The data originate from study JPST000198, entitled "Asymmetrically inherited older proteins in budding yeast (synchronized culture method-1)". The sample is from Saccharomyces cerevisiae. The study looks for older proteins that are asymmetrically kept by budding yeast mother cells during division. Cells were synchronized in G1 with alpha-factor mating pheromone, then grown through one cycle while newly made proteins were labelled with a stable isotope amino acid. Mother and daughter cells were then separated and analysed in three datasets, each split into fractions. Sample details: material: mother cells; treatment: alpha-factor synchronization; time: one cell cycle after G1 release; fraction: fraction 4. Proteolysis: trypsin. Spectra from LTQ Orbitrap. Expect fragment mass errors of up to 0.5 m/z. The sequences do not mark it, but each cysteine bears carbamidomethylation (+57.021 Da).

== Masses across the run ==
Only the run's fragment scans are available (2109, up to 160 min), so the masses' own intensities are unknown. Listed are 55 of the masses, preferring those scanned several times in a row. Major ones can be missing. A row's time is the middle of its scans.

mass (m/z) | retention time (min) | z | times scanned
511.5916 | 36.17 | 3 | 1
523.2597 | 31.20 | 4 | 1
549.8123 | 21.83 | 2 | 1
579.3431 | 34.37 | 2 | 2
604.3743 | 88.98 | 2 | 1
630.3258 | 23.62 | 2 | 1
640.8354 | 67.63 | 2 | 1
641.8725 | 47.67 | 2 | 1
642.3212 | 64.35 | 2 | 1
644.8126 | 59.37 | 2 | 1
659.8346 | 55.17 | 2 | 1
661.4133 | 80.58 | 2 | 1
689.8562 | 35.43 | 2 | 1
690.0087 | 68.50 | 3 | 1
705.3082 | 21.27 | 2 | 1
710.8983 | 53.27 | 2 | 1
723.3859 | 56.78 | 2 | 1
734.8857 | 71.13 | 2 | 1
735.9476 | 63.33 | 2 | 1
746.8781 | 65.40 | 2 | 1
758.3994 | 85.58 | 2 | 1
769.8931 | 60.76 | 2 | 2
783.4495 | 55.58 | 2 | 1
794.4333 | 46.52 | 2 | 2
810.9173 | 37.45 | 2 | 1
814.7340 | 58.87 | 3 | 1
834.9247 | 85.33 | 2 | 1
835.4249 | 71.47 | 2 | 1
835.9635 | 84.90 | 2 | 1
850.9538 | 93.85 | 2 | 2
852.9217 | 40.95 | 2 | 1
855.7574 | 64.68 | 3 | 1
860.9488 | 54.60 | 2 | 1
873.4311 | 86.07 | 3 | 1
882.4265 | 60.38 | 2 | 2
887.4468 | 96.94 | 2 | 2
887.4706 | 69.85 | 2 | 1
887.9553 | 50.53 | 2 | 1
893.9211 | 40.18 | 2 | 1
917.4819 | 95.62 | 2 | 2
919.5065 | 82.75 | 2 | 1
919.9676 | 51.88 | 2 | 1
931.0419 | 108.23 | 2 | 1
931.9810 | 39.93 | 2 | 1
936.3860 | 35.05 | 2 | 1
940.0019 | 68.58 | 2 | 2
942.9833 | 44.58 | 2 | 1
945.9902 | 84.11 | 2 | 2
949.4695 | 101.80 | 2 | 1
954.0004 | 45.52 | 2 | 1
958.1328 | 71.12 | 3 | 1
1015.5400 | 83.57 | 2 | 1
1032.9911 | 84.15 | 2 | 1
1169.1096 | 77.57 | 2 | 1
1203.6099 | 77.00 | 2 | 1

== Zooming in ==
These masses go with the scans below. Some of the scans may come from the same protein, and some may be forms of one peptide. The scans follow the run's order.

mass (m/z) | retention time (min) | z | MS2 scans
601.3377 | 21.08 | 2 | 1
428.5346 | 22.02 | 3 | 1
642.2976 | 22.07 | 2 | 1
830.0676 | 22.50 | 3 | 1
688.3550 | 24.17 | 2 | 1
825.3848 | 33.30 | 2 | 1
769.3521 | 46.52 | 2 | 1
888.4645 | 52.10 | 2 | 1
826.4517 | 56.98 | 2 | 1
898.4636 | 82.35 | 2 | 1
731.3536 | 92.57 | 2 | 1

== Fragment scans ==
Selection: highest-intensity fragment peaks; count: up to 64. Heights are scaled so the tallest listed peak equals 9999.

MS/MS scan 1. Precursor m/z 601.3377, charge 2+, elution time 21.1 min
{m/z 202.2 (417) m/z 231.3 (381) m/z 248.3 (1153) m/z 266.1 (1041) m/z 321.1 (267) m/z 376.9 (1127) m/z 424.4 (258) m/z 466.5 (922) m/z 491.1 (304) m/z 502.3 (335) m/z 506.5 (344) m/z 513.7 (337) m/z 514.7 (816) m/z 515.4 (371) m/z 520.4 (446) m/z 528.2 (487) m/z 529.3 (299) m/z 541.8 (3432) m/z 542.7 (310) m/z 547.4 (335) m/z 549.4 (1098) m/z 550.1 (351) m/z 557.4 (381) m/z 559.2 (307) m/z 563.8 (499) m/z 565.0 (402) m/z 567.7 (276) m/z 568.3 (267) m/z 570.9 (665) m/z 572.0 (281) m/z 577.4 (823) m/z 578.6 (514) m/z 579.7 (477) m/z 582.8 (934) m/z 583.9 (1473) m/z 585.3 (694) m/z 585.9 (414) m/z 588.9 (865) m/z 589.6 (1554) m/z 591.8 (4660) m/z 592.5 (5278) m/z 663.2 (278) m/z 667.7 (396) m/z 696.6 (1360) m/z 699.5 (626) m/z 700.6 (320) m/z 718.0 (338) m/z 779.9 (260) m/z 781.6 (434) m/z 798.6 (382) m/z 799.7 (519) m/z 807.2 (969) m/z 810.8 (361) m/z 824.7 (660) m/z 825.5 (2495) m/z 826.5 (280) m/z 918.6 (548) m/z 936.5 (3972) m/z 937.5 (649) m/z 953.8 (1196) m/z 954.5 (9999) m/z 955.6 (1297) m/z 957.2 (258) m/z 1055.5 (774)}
Peptide candidates:
* LK[Label:13C(6)]EETEAELK[Label:13C(6)] (secure)
From: 25S rRNA (adenine(645)-N(1))-methyltransferase (RRP8, P38961)
Annotated peaks:
| m/z | ion |
|---|---|
| 954.5 | y8 |
| 592.5 | precursor-H2O++ |
| 936.5 | b8 |
| 825.5 | y7 |
| 696.6 | y6 |
| 955.6 | y8 M+1 |
| 248.3 | b2 |
| 266.1 | y2 |
| 466.5 | y4 |
| 577.4 | y5-H2O |
| 918.6 | b8-H2O |
| 231.3 | b2-NH3 |
| 506.5 | b4 |
| 826.5 | y7 M+1 |

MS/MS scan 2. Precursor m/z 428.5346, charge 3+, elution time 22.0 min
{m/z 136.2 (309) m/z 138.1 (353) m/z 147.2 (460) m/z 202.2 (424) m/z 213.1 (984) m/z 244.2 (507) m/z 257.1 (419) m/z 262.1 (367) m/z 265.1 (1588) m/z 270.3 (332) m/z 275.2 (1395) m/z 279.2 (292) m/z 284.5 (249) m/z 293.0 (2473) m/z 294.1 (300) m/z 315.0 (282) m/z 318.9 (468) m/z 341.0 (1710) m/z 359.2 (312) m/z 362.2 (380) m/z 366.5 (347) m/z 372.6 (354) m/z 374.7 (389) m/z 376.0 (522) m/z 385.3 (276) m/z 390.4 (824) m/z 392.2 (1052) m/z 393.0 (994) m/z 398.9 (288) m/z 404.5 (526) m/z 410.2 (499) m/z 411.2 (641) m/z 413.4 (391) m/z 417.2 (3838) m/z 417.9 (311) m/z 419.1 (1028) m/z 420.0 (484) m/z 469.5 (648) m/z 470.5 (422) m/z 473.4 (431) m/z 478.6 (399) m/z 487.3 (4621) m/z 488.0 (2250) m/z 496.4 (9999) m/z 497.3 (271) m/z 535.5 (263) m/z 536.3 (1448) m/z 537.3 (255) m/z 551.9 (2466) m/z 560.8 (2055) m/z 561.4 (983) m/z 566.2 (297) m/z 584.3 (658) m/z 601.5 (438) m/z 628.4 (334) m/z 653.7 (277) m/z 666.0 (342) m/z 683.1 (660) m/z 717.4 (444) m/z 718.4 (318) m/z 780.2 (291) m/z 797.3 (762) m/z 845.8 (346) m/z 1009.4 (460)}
Peptide candidates:
* YEENFNPDKK (secure)
From: Nucleolar complex protein 14 (NOP14, Q99207)
Annotated peaks:
| m/z | ion |
|---|---|
| 496.4 | y8++ |
| 487.3 | y4 |
| 293.0 | b2 |
| 551.9 | y9-H2O++ |
| 265.1 | a2 |
| 536.3 | b4 |
| 275.2 | y2 |
| 390.4 | y3 or b6-H2O++ |
| 797.3 | b6 |
| 683.1 | b5 |
| 1009.4 | b8 |
| 147.2 | y1 |
| 601.5 | y5 |
| 374.7 | y6++ |
| 537.3 | b4 M+1 |

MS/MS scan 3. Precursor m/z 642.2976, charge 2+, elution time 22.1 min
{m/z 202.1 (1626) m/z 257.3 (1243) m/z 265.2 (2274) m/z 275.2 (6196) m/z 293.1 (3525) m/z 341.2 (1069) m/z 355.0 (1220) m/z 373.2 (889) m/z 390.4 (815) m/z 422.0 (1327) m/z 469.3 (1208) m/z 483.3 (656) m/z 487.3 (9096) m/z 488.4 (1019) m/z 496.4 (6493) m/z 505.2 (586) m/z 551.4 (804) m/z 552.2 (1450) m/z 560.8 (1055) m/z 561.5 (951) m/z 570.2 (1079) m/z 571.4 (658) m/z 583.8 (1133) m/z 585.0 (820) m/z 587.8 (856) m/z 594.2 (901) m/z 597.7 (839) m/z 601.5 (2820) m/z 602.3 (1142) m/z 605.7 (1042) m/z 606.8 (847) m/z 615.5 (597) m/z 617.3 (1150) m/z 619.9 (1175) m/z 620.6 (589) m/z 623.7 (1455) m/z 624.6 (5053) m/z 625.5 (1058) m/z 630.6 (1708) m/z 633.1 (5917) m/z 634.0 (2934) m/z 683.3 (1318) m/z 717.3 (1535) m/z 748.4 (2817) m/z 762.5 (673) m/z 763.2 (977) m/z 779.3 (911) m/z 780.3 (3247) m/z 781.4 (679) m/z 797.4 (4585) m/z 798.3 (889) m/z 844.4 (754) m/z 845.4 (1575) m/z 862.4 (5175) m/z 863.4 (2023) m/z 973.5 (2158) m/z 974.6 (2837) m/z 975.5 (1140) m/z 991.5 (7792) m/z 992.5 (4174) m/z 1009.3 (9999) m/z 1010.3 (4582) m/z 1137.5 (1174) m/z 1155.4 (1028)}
The same neutral mass as scan 2, in a different charge state and at about the same time. Shared peaks include that scan's b2, b5, b6, b8, y2, y4 and y8++.
Peptide candidates:
* YEENFNPDKK (secure)
From: Nucleolar complex protein 14 (NOP14, Q99207)
Annotated peaks:
| m/z | ion |
|---|---|
| 1009.3 | b8 |
| 487.3 | y4 |
| 991.5 | y8 |
| 496.4 | y8++ |
| 275.2 | y2 |
| 633.1 | precursor-H2O++ |
| 862.4 | y7 |
| 797.4 | b6 |
| 1010.3 | b8 M+1 |
| 992.5 | y8 M+1 |
| 293.1 | b2 |
| 780.3 | b6-NH3 |
| 748.4 | y6 |
| 265.2 | a2 |
| 973.5 | y8-H2O |
| 863.4 | y7 M+1 |
| 845.4 | y7-NH3 |
| 422.0 | b3 |
| 683.3 | b5 |
| 469.3 | y4-H2O |
| 1137.5 | b9 |
| 488.4 | y4 M+1 |
| 779.3 | b6-H2O |
| 798.3 | b6 M+1 |
| 373.2 | y3-NH3 |
| 844.4 | y7-H2O |
| 781.4 | b6-NH3 M+1 |

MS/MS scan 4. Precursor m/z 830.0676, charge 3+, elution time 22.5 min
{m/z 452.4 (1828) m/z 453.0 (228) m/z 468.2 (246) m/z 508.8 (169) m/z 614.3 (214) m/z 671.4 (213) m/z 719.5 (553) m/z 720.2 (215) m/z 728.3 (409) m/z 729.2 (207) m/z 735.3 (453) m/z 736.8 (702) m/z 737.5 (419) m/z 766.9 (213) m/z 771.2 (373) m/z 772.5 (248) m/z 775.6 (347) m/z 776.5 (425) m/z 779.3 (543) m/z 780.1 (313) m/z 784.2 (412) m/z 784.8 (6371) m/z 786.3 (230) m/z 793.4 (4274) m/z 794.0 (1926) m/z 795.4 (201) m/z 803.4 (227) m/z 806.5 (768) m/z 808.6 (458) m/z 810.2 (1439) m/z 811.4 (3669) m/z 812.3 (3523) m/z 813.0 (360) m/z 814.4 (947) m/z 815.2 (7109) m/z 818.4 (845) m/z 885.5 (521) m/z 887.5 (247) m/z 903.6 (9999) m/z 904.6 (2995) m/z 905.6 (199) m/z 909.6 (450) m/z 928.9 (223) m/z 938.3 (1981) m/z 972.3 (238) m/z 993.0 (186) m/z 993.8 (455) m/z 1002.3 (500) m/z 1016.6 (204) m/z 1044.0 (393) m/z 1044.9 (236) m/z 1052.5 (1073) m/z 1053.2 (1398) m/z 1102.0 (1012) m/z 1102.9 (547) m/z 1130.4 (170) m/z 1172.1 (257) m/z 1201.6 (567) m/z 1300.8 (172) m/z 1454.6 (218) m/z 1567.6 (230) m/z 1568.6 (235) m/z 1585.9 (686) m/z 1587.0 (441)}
Peptide candidates:
* EGVVTQGSDNNKENIPSSTQQQK (secure)
From: Topoisomerase 1-associated factor 2 (TOF2, Q02208)
Annotated peaks:
| m/z | ion |
|---|---|
| 903.6 | y8 |
| 784.8 | b15-H2O++ |
| 793.4 | b15++ |
| 904.6 | y8 M+1 |
| 938.3 | y17++ |
| 452.4 | y8++ |
| 1052.5 | y19++ |
| 1102.0 | y20++ |
| 806.5 | y7 |
| 1585.9 | b15 |
| 719.5 | y6 |
| 1002.3 | y18++ |
| 808.6 | y14++ |
| 909.6 | y16++ |
| 1587.0 | b15 M+1 |
| 671.4 | b7 |
| 1016.6 | y9 |

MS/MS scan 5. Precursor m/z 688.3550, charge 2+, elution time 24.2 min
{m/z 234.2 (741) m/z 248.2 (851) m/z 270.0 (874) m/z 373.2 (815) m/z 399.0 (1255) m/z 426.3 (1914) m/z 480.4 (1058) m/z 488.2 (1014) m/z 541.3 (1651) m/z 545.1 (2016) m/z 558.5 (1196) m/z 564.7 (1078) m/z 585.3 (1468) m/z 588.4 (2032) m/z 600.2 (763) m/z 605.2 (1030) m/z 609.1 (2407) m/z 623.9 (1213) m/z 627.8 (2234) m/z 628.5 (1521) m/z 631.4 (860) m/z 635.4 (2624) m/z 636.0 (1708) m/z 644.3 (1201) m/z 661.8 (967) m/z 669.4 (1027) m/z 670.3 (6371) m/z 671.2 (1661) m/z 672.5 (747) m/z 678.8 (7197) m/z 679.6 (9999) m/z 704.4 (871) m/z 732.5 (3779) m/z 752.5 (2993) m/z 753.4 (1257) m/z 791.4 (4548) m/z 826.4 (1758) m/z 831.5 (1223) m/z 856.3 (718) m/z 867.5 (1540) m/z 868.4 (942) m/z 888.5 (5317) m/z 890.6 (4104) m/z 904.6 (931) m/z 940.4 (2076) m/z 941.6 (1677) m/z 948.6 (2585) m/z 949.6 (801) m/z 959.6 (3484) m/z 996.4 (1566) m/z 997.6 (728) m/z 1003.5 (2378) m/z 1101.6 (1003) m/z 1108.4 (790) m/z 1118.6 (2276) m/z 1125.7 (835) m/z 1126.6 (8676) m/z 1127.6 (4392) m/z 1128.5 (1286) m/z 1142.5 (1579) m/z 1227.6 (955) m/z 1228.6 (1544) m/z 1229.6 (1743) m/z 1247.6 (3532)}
Peptide candidates:
* KEDIVSNINESK (secure)
From: RNA polymerase II transcriptional coactivator SUB1 (SUB1, P54000)
Annotated peaks:
| m/z | ion |
|---|---|
| 679.6 | precursor-H2O++ |
| 791.4 | y7 |
| 890.6 | y8 |
| 1247.6 | y11 |
| 1003.5 | y9 |
| 1118.6 | y10 |
| 1229.6 | b11 |
| 1142.5 | b10 |
| 996.4 | b9-NH3 |
| 585.3 | b5 |
| 1101.6 | y10-NH3 |
| 704.4 | y6 |
| 373.2 | b3 |
| 672.5 | b6 |
| 234.2 | y2 |
| 997.6 | b9-NH3 M+1 |

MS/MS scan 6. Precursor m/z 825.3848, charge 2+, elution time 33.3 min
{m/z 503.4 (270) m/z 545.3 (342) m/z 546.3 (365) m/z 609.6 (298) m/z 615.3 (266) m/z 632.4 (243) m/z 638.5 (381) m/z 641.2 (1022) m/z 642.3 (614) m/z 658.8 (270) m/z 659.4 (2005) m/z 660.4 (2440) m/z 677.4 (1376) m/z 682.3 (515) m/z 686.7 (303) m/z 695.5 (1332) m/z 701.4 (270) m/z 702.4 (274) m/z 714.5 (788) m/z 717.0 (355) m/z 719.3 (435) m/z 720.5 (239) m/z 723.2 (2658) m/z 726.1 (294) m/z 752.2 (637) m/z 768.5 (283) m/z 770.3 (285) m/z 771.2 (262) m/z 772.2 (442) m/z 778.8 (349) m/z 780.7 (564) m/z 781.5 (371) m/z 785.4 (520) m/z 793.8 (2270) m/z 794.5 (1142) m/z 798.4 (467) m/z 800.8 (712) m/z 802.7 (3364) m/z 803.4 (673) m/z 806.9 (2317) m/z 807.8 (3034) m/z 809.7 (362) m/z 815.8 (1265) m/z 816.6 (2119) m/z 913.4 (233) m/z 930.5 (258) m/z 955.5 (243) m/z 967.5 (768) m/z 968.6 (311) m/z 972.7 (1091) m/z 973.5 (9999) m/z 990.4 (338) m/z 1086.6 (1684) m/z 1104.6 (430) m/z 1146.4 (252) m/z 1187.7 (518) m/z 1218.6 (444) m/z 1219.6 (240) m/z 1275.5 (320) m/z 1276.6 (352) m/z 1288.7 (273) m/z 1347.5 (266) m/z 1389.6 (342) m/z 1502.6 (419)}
Peptide candidates:
* CSNTTLPSEPLDTSK (probable)
From: D-arabinono-1,4-lactone oxidase (ALO1, P54783)
Annotated peaks:
| m/z | ion |
|---|---|
| 973.5 | y9 |
| 660.4 | y6 |
| 816.6 | precursor-H2O++ |
| 659.4 | b6-H2O |
| 1086.6 | y10 |
| 677.4 | b6 |
| 1187.7 | y11 |
| 545.3 | y5-H2O |
| 990.4 | b9 |
| 1288.7 | y12 |
| 955.5 | y9-H2O |

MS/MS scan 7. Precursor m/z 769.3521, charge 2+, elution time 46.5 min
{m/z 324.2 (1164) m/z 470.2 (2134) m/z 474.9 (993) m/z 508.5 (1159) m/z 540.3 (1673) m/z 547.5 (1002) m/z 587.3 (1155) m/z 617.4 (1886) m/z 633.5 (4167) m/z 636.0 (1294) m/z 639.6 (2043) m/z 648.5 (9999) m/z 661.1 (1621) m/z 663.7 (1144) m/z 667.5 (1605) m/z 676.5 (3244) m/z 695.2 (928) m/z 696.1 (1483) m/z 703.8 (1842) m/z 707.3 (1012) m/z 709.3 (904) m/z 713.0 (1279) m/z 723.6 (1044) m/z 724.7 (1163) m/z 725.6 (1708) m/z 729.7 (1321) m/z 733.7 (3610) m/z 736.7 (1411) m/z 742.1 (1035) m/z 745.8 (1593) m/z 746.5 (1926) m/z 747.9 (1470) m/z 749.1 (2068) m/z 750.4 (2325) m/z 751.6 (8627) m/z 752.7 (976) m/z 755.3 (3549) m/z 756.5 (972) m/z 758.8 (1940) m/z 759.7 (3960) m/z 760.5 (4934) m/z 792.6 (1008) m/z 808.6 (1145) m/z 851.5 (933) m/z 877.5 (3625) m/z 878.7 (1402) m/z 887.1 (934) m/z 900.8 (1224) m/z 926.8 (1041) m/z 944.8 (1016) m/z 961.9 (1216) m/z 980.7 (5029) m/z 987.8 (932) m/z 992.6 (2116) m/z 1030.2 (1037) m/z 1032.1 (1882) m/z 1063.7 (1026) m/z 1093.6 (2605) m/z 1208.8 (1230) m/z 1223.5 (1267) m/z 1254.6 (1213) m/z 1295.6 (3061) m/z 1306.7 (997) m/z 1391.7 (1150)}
Peptide candidates:
* LESDTDMLYWHK (secure)
From: Dynamin-like GTPase MGM1, mitochondrial (MGM1, P32266)
Annotated peaks:
| m/z | ion |
|---|---|
| 648.5 | y10++ |
| 760.5 | precursor-H2O++ |
| 633.5 | y4 |
| 877.5 | y6 |
| 1295.6 | y10 |
| 1093.6 | y8 |
| 470.2 | y3 |
| 992.6 | y7 |
| 746.5 | y5 |
| 878.7 | y6 M+1 |
| 713.0 | y11++ |
| 1208.8 | y9 |
| 1254.6 | b10 |
| 1391.7 | b11 |
| 547.5 | y8++ |

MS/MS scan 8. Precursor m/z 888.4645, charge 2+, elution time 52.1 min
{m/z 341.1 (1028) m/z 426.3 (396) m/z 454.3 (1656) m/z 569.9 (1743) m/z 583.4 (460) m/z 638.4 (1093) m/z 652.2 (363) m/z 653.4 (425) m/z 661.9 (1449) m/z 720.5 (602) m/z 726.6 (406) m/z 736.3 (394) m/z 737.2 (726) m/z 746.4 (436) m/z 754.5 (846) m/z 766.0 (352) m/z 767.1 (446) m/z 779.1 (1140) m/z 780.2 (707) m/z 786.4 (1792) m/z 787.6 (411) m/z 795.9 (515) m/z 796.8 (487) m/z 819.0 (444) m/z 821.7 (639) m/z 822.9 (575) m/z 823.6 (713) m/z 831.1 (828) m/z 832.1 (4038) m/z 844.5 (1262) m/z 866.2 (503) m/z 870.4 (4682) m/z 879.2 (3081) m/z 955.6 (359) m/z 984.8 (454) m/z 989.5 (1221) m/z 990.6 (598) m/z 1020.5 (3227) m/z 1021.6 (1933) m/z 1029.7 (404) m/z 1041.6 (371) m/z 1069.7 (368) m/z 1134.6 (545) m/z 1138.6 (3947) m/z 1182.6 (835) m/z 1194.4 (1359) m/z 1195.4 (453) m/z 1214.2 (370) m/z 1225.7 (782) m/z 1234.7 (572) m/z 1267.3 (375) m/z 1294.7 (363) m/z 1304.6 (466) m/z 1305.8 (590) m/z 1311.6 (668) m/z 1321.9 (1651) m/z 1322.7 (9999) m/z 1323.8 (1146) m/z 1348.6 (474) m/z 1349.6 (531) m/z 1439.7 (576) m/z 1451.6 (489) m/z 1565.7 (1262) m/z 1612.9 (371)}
Peptide candidates:
* IPNEPSPGYNIEQLAK[Label:13C(6)] (secure)
From: tRNA N6-adenosine threonylcarbamoyltransferase (KAE1, P36132)
Annotated peaks:
| m/z | ion |
|---|---|
| 1322.7 | y12 |
| 832.1 | y15++ |
| 1138.6 | y10 |
| 879.2 | precursor-H2O++ |
| 569.9 | y10++ |
| 454.3 | b4 |
| 661.9 | y12++ |
| 1565.7 | y14 |
| 1323.8 | y12 M+1 |
| 638.4 | b6 |
| 1182.6 | b11 |
| 1225.7 | y11 |
| 1311.6 | b12 |
| 1305.8 | y12-NH3 |
| 1439.7 | b13 |
| 1451.6 | y13 |
| 1304.6 | y12-H2O |
| 726.6 | y13++ |
| 426.3 | a4 |
| 1041.6 | y9 |
| 1294.7 | b12-NH3 |

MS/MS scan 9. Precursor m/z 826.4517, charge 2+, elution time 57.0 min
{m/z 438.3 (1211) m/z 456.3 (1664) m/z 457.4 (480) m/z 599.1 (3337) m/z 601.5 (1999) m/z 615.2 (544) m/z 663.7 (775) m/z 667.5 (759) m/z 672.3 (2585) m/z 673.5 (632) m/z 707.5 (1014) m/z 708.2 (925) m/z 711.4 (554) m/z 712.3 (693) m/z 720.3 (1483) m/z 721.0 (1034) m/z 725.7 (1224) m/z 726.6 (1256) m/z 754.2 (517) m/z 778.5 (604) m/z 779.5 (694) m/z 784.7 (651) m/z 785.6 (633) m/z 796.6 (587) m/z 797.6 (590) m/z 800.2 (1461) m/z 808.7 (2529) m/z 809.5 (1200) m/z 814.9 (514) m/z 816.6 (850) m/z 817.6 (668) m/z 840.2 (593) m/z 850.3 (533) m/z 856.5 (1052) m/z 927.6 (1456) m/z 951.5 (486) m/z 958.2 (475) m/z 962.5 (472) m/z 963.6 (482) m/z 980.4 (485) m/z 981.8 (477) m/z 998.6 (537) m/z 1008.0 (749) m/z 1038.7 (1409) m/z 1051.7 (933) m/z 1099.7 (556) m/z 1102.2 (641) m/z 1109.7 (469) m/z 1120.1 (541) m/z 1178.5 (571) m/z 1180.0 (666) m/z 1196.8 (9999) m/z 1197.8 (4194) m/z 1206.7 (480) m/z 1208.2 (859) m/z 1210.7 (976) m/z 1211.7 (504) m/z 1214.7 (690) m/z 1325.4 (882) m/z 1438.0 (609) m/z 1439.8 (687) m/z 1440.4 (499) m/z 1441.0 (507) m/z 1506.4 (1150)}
Peptide candidates:
* IVNEPTAAAIAYGLDK[Label:13C(6)] (secure)
From: Endoplasmic reticulum chaperone BiP (KAR2, P16474)
Annotated peaks:
| m/z | ion |
|---|---|
| 1196.8 | y12 |
| 1197.8 | y12 M+1 |
| 599.1 | y12++ |
| 672.3 | y6 |
| 601.5 | y5 |
| 456.3 | b4 |
| 720.3 | y14++ |
| 927.6 | y9 |
| 725.7 | b7 |
| 438.3 | y4 or b4-H2O |
| 856.5 | y8 |
| 707.5 | b7-H2O |
| 1051.7 | b11 |
| 779.5 | b8-NH3 |
| 1214.7 | b12 |
| 1439.8 | y14 |
| 673.5 | y6 M+1 |
| 778.5 | b8-H2O |
| 796.6 | b8 |
| 1099.7 | y11 |
| 998.6 | y10 |
| 963.6 | b10-NH3 |
| 457.4 | b4 M+1 |
| 962.5 | b10-H2O |

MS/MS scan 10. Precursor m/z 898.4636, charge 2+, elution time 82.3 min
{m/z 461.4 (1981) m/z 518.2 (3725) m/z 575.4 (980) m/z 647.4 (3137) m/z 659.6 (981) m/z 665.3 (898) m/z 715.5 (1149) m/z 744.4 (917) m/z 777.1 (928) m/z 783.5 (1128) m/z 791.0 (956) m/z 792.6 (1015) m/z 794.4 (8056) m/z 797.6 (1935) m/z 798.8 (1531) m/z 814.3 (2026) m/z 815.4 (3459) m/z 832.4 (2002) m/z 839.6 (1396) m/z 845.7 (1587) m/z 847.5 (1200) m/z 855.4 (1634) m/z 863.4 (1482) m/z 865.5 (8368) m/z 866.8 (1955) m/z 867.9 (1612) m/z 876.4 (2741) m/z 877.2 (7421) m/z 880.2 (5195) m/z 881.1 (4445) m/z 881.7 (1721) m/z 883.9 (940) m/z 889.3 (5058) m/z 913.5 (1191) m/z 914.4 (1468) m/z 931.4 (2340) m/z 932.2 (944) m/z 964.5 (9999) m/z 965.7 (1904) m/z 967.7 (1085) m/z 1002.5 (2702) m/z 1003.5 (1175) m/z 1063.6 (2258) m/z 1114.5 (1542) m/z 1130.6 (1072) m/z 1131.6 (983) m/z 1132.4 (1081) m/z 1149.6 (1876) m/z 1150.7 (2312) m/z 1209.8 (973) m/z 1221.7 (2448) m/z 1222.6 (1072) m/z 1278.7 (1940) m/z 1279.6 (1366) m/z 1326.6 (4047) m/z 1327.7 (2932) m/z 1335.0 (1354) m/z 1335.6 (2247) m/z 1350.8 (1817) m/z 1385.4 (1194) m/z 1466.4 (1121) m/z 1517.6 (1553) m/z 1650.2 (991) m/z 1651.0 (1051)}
Peptide candidates:
* FANLEASVVAFEGSINK (secure)
From: Signal recognition particle receptor subunit beta (SRP102, P36057)
Annotated peaks:
| m/z | ion |
|---|---|
| 964.5 | y9 |
| 865.5 | y8 |
| 794.4 | y7 |
| 889.3 | precursor-H2O++ |
| 518.2 | y5 |
| 815.4 | b8-NH3 |
| 647.4 | y6 |
| 1002.5 | b10 |
| 1221.7 | y12 |
| 931.4 | b9 |
| 1150.7 | y11 |
| 1063.6 | y10 |
| 1335.6 | b13 |
| 832.4 | b8 |
| 1278.7 | b12 |
| 965.7 | y9 M+1 |
| 1149.6 | b11 |
| 1350.8 | y13 |
| 914.4 | b9-NH3 |
| 1279.6 | b12 M+1 |
| 913.5 | b9-H2O |
| 1003.5 | b10 M+1 |
| 1222.6 | y12 M+1 |
| 575.4 | b5 |

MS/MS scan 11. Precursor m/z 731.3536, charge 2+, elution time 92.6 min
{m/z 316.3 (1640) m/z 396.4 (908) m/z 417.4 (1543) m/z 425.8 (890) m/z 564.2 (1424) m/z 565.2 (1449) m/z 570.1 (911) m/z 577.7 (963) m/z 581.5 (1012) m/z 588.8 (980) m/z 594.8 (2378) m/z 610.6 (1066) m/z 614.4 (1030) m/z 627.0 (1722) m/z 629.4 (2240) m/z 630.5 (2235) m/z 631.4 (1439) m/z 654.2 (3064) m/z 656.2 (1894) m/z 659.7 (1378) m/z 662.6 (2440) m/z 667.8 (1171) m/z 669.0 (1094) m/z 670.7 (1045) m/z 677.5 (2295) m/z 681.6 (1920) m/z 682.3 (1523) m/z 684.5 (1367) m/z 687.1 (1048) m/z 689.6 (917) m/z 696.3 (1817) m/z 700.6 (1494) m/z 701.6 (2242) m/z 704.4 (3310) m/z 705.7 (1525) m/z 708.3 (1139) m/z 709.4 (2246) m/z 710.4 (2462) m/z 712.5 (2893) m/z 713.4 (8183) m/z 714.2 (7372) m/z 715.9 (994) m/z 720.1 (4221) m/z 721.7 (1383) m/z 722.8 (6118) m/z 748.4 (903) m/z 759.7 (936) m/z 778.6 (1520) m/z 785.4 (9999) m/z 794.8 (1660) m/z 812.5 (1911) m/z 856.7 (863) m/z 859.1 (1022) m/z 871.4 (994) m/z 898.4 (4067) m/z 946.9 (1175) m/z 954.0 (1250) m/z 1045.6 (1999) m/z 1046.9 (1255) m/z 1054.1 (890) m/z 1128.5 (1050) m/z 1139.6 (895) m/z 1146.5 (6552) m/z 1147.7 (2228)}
Peptide candidates:
* WETFITEFFNK (secure)
From: Protein transport protein SEC39 (SEC39, Q12745)
Annotated peaks:
| m/z | ion |
|---|---|
| 785.4 | y6 |
| 1146.5 | y9 |
| 722.8 | precursor-H2O++ |
| 898.4 | y7 |
| 677.5 | b5 |
| 1045.6 | y8 |
| 316.3 | b2 |
| 417.4 | b3 |
| 564.2 | b4 |
| 684.5 | y5 |

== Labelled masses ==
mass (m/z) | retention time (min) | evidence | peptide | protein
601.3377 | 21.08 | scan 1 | LK[Label:13C(6)]EETEAELK[Label:13C(6)] | RRP8
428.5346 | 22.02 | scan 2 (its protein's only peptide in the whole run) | YEENFNPDKK | NOP14 (rests on one peptide)
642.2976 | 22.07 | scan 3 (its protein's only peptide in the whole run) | YEENFNPDKK | NOP14 (rests on one peptide)
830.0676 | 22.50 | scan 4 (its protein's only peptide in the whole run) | EGVVTQGSDNNKENIPSSTQQQK | TOF2 (rests on one peptide)
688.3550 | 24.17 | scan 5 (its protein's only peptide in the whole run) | KEDIVSNINESK | SUB1 (rests on one peptide)
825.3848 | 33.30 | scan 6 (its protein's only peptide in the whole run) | CSNTTLPSEPLDTSK | ALO1 (rests on one peptide)
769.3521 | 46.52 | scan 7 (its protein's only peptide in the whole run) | LESDTDMLYWHK | MGM1 (rests on one peptide)
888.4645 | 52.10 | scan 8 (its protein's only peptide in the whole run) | IPNEPSPGYNIEQLAK[Label:13C(6)] | KAE1 (rests on one peptide)
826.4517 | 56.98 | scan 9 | IVNEPTAAAIAYGLDK[Label:13C(6)] | KAR2
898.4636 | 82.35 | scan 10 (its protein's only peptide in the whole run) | FANLEASVVAFEGSINK | SRP102 (rests on one peptide)
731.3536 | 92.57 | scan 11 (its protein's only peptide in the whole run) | WETFITEFFNK | SEC39 (rests on one peptide)